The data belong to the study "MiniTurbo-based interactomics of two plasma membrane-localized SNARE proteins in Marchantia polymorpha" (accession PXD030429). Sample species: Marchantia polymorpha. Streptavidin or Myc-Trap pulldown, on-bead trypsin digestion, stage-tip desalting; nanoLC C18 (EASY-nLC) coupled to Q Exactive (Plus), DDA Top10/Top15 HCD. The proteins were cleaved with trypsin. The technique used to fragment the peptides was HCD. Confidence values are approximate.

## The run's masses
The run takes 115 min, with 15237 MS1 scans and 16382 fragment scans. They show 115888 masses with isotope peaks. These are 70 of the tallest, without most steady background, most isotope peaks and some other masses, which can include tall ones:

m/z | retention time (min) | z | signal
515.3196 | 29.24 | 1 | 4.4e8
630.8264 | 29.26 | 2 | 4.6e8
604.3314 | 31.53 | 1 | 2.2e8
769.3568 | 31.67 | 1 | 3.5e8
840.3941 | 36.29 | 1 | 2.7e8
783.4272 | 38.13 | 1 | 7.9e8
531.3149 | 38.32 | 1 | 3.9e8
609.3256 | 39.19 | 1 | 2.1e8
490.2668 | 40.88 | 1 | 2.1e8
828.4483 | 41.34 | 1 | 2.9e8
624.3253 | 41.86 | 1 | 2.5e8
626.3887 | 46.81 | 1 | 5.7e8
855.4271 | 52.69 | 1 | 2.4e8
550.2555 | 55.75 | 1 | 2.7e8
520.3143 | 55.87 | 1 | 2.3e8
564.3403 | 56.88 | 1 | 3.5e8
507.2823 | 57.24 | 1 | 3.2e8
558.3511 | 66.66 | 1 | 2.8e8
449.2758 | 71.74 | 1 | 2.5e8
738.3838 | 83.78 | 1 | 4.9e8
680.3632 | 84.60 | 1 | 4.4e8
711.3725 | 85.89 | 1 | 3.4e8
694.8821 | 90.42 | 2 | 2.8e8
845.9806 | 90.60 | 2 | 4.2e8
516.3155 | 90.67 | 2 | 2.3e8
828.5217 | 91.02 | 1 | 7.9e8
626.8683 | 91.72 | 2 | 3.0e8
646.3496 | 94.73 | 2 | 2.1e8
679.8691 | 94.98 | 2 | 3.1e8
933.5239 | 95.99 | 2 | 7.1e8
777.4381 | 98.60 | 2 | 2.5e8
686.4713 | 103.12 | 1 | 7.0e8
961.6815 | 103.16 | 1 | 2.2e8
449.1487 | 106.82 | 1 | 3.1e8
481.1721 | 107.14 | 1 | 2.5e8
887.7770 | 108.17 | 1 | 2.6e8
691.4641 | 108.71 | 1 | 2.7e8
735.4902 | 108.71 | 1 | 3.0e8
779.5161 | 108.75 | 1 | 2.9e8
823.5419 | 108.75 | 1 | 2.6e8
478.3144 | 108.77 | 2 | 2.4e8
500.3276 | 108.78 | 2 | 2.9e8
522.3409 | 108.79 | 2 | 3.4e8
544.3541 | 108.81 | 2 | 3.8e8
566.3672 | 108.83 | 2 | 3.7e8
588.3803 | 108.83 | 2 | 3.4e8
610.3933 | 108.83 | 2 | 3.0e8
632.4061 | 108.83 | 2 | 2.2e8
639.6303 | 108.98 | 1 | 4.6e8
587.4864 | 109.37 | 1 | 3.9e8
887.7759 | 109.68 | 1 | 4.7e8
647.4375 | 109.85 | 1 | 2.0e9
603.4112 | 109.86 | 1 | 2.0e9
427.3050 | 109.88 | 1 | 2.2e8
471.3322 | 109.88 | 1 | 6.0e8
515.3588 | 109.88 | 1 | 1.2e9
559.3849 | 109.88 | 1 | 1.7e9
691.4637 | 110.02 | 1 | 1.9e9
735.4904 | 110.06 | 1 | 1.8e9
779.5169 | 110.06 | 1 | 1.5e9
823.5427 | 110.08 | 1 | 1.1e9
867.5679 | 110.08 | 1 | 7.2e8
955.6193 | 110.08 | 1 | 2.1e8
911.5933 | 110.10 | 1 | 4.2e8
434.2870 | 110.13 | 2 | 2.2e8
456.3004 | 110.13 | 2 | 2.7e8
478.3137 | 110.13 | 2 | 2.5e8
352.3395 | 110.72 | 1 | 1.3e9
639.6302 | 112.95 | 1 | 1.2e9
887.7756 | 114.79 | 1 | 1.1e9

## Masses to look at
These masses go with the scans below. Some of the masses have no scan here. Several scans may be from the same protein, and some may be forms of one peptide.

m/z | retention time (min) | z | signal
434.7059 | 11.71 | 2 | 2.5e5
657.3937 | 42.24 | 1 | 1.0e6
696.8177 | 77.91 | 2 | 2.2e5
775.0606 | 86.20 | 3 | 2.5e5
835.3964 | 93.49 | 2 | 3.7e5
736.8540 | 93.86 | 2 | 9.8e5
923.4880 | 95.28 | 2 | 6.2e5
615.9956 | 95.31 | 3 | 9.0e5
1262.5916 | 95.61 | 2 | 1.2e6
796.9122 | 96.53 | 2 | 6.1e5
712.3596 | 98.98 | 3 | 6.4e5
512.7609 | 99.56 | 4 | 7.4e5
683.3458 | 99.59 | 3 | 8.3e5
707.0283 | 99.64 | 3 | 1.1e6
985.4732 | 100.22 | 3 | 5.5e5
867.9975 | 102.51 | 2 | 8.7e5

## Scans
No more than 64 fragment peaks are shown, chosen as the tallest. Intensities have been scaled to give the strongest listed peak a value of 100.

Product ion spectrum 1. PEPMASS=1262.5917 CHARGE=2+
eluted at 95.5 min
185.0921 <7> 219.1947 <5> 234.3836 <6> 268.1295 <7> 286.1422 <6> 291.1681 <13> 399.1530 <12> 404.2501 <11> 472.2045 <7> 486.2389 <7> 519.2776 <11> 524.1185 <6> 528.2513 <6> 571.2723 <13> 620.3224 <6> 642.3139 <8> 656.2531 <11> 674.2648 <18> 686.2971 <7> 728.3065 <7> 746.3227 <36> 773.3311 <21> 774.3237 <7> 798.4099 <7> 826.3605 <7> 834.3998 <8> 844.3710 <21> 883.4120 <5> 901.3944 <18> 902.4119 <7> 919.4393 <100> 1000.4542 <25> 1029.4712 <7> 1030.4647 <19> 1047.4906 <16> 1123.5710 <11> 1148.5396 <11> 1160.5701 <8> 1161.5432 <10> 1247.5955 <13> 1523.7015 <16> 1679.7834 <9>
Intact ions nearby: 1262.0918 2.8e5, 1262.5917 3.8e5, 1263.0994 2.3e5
Fragment assignments: internal PS 185.0921 | internal PST-18 268.1295 | internal PST 286.1422 | y3 291.1681 | y4 404.2501 | internal PSTGE 472.2045 | y5 519.2776 | internal PSTGEV 571.2723 | y6 620.3224 | b7-18 656.2531 | b7 674.2648 | b8 773.3311 | b9-18 826.3605 | b9 844.3710 | b10 901.3944 | y9-17 902.4119 | y9 919.4393 | b11 1000.4542 | y10-18 1029.4712 | y10-17 1030.4647 | y10 1047.4906 | y11 1160.5701 | y12 1247.5955 | y14 1523.7015 | y16 1679.7834
Likeliest peptide: SDPSTGEVAGVFESIQPSDTDLGSK at M+1 (0.99)

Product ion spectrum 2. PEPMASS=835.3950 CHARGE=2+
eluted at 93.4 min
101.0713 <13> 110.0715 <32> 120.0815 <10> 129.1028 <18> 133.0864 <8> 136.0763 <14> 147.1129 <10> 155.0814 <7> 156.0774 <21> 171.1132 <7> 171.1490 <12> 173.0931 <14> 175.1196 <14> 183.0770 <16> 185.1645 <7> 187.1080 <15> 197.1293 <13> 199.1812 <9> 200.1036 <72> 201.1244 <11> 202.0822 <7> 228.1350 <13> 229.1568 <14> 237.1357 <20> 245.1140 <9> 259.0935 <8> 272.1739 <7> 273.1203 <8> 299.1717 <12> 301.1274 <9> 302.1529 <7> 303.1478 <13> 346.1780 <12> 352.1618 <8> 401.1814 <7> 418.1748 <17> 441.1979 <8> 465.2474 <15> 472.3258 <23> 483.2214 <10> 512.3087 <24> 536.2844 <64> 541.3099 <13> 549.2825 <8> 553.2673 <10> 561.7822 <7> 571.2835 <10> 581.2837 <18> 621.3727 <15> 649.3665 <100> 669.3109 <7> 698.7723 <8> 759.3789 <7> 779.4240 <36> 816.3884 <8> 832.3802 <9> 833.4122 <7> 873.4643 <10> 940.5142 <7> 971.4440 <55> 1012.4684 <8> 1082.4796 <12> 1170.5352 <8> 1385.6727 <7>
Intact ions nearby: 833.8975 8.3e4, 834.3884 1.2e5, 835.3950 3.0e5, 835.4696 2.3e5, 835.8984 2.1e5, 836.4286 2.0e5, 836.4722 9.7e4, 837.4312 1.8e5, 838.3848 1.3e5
Fragment assignments: immonium Q 101.0713 | immonium H 110.0715 | immonium F 120.0815 | y1 156.0774 | b2-17 183.0770 | b2 200.1036 | internal SNA 273.1203 | b3 299.1717 | y2 303.1478 | internal SNAQ 401.1814 | y3 418.1748 | internal PDDL 441.1979 | b5-17 483.2214 | b6-18 553.2673 | b6 571.2835 | internal PDDLID 669.3109 | y6 759.3789 | y8 971.4440 | y9-17 1082.4796 | y10 1170.5352
Likeliest peptide: AQVSNAQPDDLIDFH (0.99)

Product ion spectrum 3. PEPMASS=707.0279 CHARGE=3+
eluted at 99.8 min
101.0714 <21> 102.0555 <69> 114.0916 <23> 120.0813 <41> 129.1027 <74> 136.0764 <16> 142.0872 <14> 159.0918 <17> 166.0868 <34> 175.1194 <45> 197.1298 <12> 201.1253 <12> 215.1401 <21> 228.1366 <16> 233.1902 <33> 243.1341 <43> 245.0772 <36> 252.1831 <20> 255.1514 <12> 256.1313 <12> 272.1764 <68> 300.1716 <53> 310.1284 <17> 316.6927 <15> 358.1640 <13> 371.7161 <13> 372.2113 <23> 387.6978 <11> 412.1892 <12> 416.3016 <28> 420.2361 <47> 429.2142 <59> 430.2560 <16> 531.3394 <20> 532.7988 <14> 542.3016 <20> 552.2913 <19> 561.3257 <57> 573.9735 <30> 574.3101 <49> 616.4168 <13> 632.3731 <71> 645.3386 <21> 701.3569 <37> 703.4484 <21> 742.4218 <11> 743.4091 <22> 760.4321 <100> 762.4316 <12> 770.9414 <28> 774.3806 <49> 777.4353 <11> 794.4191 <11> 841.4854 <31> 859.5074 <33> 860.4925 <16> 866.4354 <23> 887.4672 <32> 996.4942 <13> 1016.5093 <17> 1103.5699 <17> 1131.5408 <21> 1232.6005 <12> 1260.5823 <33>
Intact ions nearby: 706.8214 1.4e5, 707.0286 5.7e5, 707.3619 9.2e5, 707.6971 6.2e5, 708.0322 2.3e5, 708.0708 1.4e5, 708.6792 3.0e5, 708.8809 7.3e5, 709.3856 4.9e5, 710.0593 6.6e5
Fragment assignments: immonium Q 101.0714 | immonium E 102.0555 | y1 175.1194 | y5^2+ 316.6927 | internal LED 358.1640 | y6-18^2+ 371.7161 | y6-17^2+ 372.2113 | b7^2+ 387.6978 | y3 416.3016 | y7^2+ 430.2560 | y9^2+ 552.2913 | y5 632.3731 | b6 645.3386 | prec-17^3+ 701.3569 | y6-18 742.4218 | y6-17 743.4091 | y6 760.4321 | b7 774.3806 | y13^2+ 794.4191 | y7-18 841.4854 | y7 859.5074 | b8 887.4672 | b9 1016.5093 | y9 1103.5699 | b10 1131.5408 | y10 1232.6005 | b11 1260.5823
Likeliest peptide: KGMSQLELEDEVQTDLKR (0.99)

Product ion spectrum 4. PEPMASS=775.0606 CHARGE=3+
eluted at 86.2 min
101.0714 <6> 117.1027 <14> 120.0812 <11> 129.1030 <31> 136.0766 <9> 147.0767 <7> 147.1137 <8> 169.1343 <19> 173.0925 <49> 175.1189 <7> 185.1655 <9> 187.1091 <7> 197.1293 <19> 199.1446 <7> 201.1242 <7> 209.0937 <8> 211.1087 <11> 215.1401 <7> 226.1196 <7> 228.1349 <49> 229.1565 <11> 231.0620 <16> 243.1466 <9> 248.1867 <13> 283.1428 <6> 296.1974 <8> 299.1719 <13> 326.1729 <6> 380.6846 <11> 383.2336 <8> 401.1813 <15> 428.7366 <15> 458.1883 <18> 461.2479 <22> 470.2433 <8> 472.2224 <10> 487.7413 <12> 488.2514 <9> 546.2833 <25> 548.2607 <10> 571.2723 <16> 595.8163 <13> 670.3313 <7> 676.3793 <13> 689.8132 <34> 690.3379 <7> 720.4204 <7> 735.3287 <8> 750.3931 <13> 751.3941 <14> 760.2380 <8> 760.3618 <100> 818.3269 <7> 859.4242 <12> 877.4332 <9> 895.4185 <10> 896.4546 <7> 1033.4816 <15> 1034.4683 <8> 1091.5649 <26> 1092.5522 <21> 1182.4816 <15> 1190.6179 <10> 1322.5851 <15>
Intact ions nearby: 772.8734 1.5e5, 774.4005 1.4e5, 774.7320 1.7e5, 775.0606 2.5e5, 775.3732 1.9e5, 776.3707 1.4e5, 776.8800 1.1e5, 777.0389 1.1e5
Fragment assignments: immonium Q 101.0714 | y1 175.1189 | internal PVV 296.1974 | y7^2+ 380.6846 | b4 401.1813 | y4 461.2479 | b5 472.2224 | y7 760.3618 | y8 859.4242 | b10-18 877.4332 | b10 895.4185 | y10 1033.4816 | b12 1091.5649 | b13 1190.6179
Likeliest peptide: APTMAPPAASPVVVSSVPSDGQTR at M+1 (0.90)

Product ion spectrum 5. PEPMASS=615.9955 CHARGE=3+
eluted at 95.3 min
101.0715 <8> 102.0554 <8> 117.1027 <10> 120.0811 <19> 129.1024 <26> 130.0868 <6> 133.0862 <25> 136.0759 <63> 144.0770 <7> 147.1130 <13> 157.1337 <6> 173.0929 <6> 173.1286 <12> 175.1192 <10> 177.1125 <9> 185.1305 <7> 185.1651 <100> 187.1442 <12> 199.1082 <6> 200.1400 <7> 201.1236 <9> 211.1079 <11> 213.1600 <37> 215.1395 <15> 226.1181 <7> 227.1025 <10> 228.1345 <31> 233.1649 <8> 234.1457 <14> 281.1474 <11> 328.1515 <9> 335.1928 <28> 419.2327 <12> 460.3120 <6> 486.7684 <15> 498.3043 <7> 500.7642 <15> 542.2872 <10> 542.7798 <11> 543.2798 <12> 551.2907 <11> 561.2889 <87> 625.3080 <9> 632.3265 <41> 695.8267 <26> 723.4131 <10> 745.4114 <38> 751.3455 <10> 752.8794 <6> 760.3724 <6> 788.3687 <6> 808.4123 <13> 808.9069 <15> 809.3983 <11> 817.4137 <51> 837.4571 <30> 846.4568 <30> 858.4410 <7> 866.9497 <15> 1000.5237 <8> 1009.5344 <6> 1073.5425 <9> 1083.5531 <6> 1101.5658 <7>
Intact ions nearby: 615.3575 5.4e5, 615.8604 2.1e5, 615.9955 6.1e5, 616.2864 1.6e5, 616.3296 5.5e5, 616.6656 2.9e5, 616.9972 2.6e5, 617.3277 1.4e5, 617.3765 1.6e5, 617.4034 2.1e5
Fragment assignments: immonium Q 101.0715 | immonium E 102.0554 | y1-18 129.1024 | y1-17 130.0868 | immonium Y 136.0759 | y1 147.1130 | internal LA-28 157.1337 | internal LA 185.1305 | a2 185.1651 | internal TL-28 187.1442 | internal PE-28 199.1082 | b2 213.1600 | internal TL 215.1395 | internal PQ 226.1181 | internal PE 227.1025 | y2 234.1457 | y5^2+ 281.1474 | internal PET 328.1515 | y3 335.1928 | b7^2+ 419.2327 | b4 498.3043 | b8^2+ 500.7642 | b9-18^2+ 542.2872 | b9-17^2+ 542.7798 | y5-18 543.2798 | b9^2+ 551.2907 | y5 561.2889 | y6 632.3265 | b6 723.4131 | y7 745.4114 | y14-18^2+ 808.4123 | y14-17^2+ 808.9069 | y14^2+ 817.4137 | b7 837.4571 | y8 846.4568 | y15-17^2+ 858.4410 | y15^2+ 866.9497 | b8 1000.5237 | b9-18 1083.5531 | b9 1101.5658
Likeliest peptide: LVERPQNYTLAPETSK (0.99)

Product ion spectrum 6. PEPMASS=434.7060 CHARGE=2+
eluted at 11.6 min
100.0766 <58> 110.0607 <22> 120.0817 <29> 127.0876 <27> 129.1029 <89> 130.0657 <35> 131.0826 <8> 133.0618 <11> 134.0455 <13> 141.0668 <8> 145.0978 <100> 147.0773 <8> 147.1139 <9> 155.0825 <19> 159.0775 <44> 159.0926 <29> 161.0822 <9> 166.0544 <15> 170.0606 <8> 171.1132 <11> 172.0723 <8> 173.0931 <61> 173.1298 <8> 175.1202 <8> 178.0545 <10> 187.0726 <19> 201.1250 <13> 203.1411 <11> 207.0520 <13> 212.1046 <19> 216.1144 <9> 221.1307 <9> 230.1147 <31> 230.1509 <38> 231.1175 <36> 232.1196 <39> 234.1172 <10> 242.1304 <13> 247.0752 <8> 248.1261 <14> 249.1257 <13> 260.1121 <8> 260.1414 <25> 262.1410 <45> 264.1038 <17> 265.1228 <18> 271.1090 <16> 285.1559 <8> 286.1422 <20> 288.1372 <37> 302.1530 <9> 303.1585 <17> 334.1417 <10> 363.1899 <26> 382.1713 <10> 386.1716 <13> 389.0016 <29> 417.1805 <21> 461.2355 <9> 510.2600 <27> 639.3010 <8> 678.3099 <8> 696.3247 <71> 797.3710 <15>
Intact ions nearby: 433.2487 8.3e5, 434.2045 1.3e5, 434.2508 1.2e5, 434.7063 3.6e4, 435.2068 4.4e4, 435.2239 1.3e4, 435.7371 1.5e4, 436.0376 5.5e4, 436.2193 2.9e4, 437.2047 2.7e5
Fragment assignments: immonium F 120.0817 | y1 134.0455 | a2 145.0978 | b2-18 155.0825 | b2 173.0931 | b3-18 212.1046 | b3 230.1147 | y2 262.1410 | internal GEF 334.1417 | y3 363.1899 | y4 510.2600 | y5 639.3010 | y6-18 678.3099 | y6 696.3247 | y7 797.3710
Likeliest peptide: ATGEFTKD (0.99)

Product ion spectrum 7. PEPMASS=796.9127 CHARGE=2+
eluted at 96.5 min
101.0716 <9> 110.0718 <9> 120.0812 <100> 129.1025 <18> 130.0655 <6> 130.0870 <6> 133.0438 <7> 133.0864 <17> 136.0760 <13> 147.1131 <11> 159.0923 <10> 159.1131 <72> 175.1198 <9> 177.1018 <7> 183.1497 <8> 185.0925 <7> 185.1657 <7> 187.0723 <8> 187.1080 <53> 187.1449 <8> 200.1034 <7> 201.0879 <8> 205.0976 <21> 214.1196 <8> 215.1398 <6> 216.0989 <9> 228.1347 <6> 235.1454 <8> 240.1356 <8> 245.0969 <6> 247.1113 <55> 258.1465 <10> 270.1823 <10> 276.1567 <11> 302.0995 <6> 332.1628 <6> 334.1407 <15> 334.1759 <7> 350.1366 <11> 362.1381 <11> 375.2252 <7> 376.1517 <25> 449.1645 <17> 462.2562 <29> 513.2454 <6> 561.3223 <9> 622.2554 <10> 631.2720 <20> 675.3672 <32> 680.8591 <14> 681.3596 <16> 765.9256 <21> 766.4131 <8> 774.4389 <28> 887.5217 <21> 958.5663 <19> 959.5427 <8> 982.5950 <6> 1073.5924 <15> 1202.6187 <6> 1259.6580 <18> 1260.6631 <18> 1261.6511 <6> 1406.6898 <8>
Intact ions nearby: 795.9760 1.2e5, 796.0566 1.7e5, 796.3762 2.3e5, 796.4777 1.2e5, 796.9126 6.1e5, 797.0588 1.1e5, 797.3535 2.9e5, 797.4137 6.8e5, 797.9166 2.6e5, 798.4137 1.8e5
Fragment assignments: immonium F 120.0812 | y1-18 129.1025 | y1-17 130.0870 | y1 147.1131 | a2 159.1131 | internal FG-28 177.1018 | internal GE 187.0723 | b2 187.1080 | internal FG 205.0976 | internal VN 214.1196 | y2-18 258.1465 | y2 276.1567 | internal GED 302.0995 | internal FGE 334.1407 | b3 334.1759 | y3 375.2252 | internal FGED 449.1645 | y4 462.2562 | y5 561.3223 | y6 675.3672 | y7 774.4389 | y8 887.5217 | y9 958.5663 | y10 1073.5924 | y11 1202.6187 | y12 1259.6580 | y12 isotope 1260.6631
Likeliest peptide: SVFGEDALVNVSVEK (0.99)

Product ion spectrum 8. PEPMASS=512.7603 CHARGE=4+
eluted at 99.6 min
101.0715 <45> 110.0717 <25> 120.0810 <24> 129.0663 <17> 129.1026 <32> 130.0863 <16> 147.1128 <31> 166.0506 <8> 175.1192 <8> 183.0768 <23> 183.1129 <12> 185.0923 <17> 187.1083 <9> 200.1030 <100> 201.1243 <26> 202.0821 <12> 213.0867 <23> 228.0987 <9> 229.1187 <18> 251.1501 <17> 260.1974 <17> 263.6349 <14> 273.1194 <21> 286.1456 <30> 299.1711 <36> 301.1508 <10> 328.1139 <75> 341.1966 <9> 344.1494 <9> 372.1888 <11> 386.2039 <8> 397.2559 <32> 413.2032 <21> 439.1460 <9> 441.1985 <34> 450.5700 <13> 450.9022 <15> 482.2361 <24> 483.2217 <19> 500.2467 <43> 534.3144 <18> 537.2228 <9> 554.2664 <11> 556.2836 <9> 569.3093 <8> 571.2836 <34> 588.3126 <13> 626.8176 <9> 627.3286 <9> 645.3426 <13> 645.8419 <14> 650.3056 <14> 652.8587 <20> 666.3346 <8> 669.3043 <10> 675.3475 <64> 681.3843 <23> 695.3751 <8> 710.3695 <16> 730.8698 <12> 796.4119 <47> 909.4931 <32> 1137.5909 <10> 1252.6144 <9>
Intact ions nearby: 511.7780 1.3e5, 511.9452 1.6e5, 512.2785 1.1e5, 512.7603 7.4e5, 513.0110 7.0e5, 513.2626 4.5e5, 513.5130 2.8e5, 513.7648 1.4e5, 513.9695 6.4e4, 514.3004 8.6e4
Compared with scan 2, this peptide measures about 378.24 Da heavier. Shared peaks include scan 2's b2, b3 and b6. Moved by the same mass: that scan's y1 to 534.3144 (y4 here), y2 to 681.3843 (y5 here), y3 to 796.4119 (y6 here).
Fragment assignments: immonium Q 101.0715 | immonium H 110.0717 | immonium F 120.0810 | y1-18 129.1026 | y1-17 130.0863 | y1 147.1128 | b2-17 183.0768 | internal PD-28 185.0923 | internal VS 187.1083 | b2 200.1030 | internal DL-28 201.1243 | internal SN 202.0821 | internal PD 213.0867 | internal DL 229.1187 | internal HL 251.1501 | y2 260.1974 | internal SNA 273.1194 | b3 299.1711 | internal VSN 301.1508 | internal PDD 328.1139 | y5^2+ 341.1966 | internal VSNA 372.1888 | b4 386.2039 | y3 397.2559 | internal PDDL 441.1985 | y11^3+ 450.5700 | y11^3+ isotope 450.9022 | b5-18 482.2361 | b5-17 483.2217 | b5 500.2467 | y4 534.3144 | internal DFHH 537.2228 | y9^2+ 569.3093 | b6 571.2836 | y10^2+ 626.8176 | y11-18^2+ 666.3346 | internal PDDLID 669.3043 | y11^2+ 675.3475 | y5 681.3843 | y12-17^2+ 730.8698 | y6 796.4119 | y7 909.4931 | b12 1252.6144
Likeliest peptide: AQVSNAQPDDLIDFHHLK (0.99)

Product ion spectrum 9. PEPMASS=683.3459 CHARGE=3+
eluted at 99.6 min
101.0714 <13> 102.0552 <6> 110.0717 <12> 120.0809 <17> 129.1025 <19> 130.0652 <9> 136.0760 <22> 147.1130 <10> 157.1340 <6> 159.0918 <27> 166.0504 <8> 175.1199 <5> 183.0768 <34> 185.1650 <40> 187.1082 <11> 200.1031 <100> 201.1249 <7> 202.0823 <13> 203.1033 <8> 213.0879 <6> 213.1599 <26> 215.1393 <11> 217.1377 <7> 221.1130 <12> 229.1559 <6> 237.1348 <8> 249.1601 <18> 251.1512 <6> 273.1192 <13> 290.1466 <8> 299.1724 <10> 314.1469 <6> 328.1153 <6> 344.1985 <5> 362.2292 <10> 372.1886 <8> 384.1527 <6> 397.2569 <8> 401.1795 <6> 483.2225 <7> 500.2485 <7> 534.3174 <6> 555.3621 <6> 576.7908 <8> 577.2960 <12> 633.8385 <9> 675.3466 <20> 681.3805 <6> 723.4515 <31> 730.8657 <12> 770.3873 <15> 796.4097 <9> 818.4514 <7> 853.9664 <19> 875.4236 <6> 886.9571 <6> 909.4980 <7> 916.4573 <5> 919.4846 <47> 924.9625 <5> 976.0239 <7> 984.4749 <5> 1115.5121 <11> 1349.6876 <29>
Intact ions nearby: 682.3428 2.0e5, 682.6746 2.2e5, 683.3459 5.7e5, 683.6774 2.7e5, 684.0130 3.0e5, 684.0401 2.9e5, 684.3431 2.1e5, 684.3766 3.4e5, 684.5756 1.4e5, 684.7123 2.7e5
The same neutral mass as scan 8, at another charge and at about the same time. Recurring here: scan 8's b3, b5, y1, y3, y4, y5, y7 and y11^2+.
Fragment assignments: immonium Q 101.0714 | immonium H 110.0717 | immonium F 120.0809 | y1-18 129.1025 | y1 147.1130 | b2-17 183.0768 | b2 200.1031 | internal SNA 273.1192 | b3 299.1724 | internal NAQ 314.1469 | internal PDD 328.1153 | internal VSNA 372.1886 | y3 397.2569 | internal SNAQ 401.1795 | b5-17 483.2225 | b5 500.2485 | y4 534.3174 | y11^2+ 675.3466 | y5 681.3805 | y12-17^2+ 730.8657 | y15^2+ 875.4236 | y7 909.4980 | y16-17^2+ 916.4573 | y16^2+ 924.9625 | y11 1349.6876
Likeliest peptide: AQVSNAQPDDLIDFHHLK (0.99)

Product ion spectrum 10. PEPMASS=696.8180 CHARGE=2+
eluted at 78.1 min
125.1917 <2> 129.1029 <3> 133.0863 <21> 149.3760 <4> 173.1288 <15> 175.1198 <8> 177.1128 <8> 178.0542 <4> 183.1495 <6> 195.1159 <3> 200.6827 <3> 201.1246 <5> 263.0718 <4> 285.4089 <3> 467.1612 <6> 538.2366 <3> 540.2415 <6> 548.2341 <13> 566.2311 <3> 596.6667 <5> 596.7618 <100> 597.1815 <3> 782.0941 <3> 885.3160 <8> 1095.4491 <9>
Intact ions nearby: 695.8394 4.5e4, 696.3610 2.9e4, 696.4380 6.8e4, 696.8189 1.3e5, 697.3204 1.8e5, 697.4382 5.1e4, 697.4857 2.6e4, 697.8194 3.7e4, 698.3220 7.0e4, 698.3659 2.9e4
Fragment assignments: a2 173.1288 | y1 175.1198 | b2 201.1246 | y4 540.2415 | y9^2+ 548.2341 | y10^2+ 596.7618 | y7 885.3160 | y9 1095.4491
Likeliest peptide: TVPPIDDDSYDR (0.90)

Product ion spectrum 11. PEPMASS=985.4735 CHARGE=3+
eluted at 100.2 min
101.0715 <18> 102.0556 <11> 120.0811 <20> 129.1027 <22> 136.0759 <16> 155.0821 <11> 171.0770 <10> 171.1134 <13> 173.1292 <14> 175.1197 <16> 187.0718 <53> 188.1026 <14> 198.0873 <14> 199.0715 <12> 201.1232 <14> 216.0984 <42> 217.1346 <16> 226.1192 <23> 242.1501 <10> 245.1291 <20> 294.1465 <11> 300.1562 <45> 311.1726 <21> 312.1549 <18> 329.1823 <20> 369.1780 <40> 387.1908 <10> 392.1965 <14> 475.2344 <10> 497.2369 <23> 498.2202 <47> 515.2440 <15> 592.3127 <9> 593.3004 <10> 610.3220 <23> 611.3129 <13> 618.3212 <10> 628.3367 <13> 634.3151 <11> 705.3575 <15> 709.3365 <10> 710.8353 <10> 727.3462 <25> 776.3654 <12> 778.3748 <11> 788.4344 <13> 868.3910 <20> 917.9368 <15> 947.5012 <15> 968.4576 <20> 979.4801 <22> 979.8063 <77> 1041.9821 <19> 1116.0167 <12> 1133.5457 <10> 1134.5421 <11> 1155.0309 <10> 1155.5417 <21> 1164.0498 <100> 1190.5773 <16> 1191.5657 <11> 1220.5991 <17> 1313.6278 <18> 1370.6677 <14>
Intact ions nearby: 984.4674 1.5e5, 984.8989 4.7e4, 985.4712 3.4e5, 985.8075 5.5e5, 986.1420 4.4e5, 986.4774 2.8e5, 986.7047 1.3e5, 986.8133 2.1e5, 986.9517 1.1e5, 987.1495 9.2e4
Fragment assignments: a1 101.0715 | immonium E 102.0556 | immonium F 120.0811 | y1-18 129.1027 | internal LG 171.1134 | internal SL-28 173.1292 | internal GE 187.0718 | a2 188.1026 | b2-18 198.0873 | b2-17 199.0715 | internal SL 201.1232 | b2 216.0984 | internal PF-28 217.1346 | internal PF 245.1291 | internal LGE 300.1562 | b3-18 311.1726 | b3-17 312.1549 | b3 329.1823 | b4-17 369.1780 | internal SLGE 387.1908 | internal PFF 392.1965 | b5-18 497.2369 | b5-17 498.2202 | b5 515.2440 | internal PFFTV 592.3127 | b6-18 610.3220 | b6-17 611.3129 | b6 628.3367 | y6 634.3151 | y7 705.3575 | y15^2+ 710.8353 | y18^2+ 868.3910 | y19^2+ 917.9368 | y10 947.5012 | y20^2+ 968.4576 | prec-18^3+ 979.4801 | prec-17^3+ 979.8063 | y21^2+ 1041.9821 | y12 1133.5457 | y12 isotope 1134.5421 | y23-18^2+ 1155.0309 | y23-17^2+ 1155.5417 | y23^2+ 1164.0498 | y24^2+ 1220.5991 | y26^2+ 1313.6278
Likeliest peptide: QSLGELPFFTVADEGTEGEGGKAGNQSTK (0.90)

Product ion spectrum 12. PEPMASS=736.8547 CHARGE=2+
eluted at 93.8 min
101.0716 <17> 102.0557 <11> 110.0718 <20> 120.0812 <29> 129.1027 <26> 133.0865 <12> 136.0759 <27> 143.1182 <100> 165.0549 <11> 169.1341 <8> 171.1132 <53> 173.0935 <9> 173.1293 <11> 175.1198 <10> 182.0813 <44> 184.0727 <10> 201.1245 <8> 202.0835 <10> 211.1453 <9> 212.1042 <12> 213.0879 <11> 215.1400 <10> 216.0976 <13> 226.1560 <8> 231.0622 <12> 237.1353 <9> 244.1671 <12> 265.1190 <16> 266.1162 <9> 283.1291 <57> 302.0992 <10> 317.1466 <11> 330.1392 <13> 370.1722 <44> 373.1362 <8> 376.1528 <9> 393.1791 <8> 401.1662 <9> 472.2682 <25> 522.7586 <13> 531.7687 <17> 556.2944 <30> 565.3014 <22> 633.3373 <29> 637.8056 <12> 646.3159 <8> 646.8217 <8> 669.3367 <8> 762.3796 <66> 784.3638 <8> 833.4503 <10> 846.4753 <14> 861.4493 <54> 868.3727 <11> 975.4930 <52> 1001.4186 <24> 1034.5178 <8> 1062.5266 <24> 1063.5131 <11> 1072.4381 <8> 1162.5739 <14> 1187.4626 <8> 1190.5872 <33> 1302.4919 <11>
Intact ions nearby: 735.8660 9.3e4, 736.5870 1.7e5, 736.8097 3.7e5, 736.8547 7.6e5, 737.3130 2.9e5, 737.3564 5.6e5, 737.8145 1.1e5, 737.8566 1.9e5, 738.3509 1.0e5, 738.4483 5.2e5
Fragment assignments: immonium Q 101.0716 | immonium E 102.0557 | immonium F 120.0812 | immonium Y 136.0759 | y1 182.0813 | y2-18 265.1190 | y2 283.1291 | internal SQT 317.1466 | internal NSQ 330.1392 | y3-18 393.1791 | b9-18^2+ 522.7586 | b9^2+ 531.7687 | b5 633.3373 | b11-17^2+ 637.8056 | b11^2+ 646.3159 | b11^2+ isotope 646.8217 | b6 762.3796 | a7 833.4503 | b7 861.4493 | b8 975.4930 | b9 1062.5266 | b10 1190.5872
Likeliest peptide: RLTFDEVNSQTY (0.99)

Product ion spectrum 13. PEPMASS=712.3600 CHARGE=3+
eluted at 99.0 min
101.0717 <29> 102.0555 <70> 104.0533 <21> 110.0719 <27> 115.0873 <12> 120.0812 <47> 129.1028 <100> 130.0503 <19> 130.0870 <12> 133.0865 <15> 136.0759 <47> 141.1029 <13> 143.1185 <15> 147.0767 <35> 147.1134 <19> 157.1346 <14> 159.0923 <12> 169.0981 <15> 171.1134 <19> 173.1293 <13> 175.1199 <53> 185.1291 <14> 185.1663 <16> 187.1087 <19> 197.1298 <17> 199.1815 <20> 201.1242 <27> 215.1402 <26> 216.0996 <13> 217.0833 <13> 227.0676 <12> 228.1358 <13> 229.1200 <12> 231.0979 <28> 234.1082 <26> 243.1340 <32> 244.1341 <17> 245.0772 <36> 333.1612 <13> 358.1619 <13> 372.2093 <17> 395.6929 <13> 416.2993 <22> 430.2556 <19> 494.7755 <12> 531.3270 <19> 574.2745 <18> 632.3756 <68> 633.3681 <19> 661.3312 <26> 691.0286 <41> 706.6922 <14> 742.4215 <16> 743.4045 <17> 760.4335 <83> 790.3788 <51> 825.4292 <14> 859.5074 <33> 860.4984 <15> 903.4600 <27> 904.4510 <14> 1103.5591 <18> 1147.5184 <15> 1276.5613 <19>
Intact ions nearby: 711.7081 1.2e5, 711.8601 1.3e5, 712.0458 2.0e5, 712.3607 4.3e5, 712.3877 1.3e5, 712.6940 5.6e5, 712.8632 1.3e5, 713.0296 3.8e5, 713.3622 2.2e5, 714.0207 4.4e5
Against scan 3, the neutral mass is about 16.00 Da heavier. The peaks in common include that scan's y1, y3, y5, y6, y7, y7^2+ and y9. Shifted by that mass, divided by the ion's charge: that scan's b6 to 661.3312, b7 to 790.3788, b7^2+ to 395.6929, b8 to 903.4600, b10 to 1147.5184.
Fragment assignments: immonium Q 101.0717 | immonium E 102.0555 | immonium M 104.0533 | b2-17 169.0981 | y1 175.1199 | b3 333.1612 | internal LED 358.1619 | y6-17^2+ 372.2093 | b7^2+ 395.6929 | y3 416.2993 | y7^2+ 430.2556 | y8^2+ 494.7755 | y4 531.3270 | b10^2+ 574.2745 | y5 632.3756 | b6 661.3312 | prec-64^3+ 691.0286 | prec-17^3+ 706.6922 | y6-18 742.4215 | y6-17 743.4045 | y6 760.4335 | b7 790.3788 | y7 859.5074 | b8 903.4600 | y9 1103.5591 | b10 1147.5184 | b11 1276.5613
Likeliest peptide: KGM[+15.9949]SQLELEDEVQTDLKR (0.99)

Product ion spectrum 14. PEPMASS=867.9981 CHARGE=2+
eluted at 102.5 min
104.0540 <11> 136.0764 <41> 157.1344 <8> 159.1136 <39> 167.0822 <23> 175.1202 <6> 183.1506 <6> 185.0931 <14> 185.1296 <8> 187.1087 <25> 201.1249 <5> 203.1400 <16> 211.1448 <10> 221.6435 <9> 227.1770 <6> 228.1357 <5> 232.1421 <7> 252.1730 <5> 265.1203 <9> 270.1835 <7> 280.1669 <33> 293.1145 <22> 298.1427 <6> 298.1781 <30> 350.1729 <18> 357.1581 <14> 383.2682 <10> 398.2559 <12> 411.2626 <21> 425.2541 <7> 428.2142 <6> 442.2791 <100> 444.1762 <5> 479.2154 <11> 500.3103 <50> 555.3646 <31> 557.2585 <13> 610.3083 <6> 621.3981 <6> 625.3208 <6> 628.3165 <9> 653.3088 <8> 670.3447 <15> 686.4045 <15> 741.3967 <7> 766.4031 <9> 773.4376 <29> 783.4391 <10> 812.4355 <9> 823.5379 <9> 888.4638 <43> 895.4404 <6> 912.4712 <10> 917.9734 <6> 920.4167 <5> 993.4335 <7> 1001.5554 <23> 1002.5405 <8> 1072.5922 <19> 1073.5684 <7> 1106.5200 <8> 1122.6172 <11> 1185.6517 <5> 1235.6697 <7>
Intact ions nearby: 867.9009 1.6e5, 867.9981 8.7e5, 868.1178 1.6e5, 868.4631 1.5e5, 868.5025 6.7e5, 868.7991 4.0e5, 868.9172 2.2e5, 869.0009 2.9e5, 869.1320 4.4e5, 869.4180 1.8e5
Fragment assignments: y2-18 185.1296 | y2 203.1400 | b2 228.1357 | b4 428.2142 | y5 500.3103 | b5 557.2585 | b6 670.3447 | b7-17 766.4031 | y8 823.5379 | b8-17 895.4404 | b8 912.4712 | b10 1122.6172
Likeliest peptide: LNEAELIEPLIPSILA (0.99)

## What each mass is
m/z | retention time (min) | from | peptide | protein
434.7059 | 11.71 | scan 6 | ATGEFTKD | Coatomer subunit beta (A0A176VSJ2)
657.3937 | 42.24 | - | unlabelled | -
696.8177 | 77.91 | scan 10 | TVPPIDDDSYDR | Coatomer subunit beta (A0A176VSJ2)
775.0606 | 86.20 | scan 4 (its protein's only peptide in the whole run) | APTMAPPAASPVVVSSVPSDGQTR at M+1 | 4-coumarate--CoA ligase (A0A176VST6) (rests on one peptide)
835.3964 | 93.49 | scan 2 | AQVSNAQPDDLIDFH | Coatomer subunit beta (A0A176VSJ2)
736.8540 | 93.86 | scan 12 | RLTFDEVNSQTY | 33 kDa subunit of oxygen evolving system of photosystem II (A0A176WD99)
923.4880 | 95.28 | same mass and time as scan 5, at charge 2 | LVERPQNYTLAPETSK | Coatomer subunit beta (A0A176VSJ2)
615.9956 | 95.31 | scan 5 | LVERPQNYTLAPETSK | Coatomer subunit beta (A0A176VSJ2)
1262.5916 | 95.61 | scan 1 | SDPSTGEVAGVFESIQPSDTDLGSK at M+1 | 33 kDa subunit of oxygen evolving system of photosystem II (A0A176WD99)
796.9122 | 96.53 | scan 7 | SVFGEDALVNVSVEK | Coatomer subunit beta (A0A176VSJ2)
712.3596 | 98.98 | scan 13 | KGM[+15.9949]SQLELEDEVQTDLKR | Coatomer subunit beta (A0A176VSJ2)
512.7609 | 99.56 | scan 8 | AQVSNAQPDDLIDFHHLK | Coatomer subunit beta (A0A176VSJ2)
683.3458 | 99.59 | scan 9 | AQVSNAQPDDLIDFHHLK | Coatomer subunit beta (A0A176VSJ2)
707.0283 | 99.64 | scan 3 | KGMSQLELEDEVQTDLKR | Coatomer subunit beta (A0A176VSJ2)
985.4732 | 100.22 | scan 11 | QSLGELPFFTVADEGTEGEGGKAGNQSTK | Coatomer subunit beta (A0A176VSJ2)
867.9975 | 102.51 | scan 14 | LNEAELIEPLIPSILA | Coatomer subunit beta (A0A176VSJ2)

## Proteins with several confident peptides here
- Scans 1 and 12: 2 peptides of 33 kDa subunit of oxygen evolving system of photosystem II (AXG93_4295s1910, A0A176WD99). These scans cover residues 88-99 and 289-313 of its 329 residues.
- Scans 2, 3, 5, 6, 7, 8, 9, 10, 11, 13 and 14: 9 peptides of Coatomer subunit beta (AXG93_369s1130, A0A176VSJ2). These scans cover residues 123-138, 476-504, 612-623, 669-686, 689-714, 776-791 and 906-920 of its 953 residues.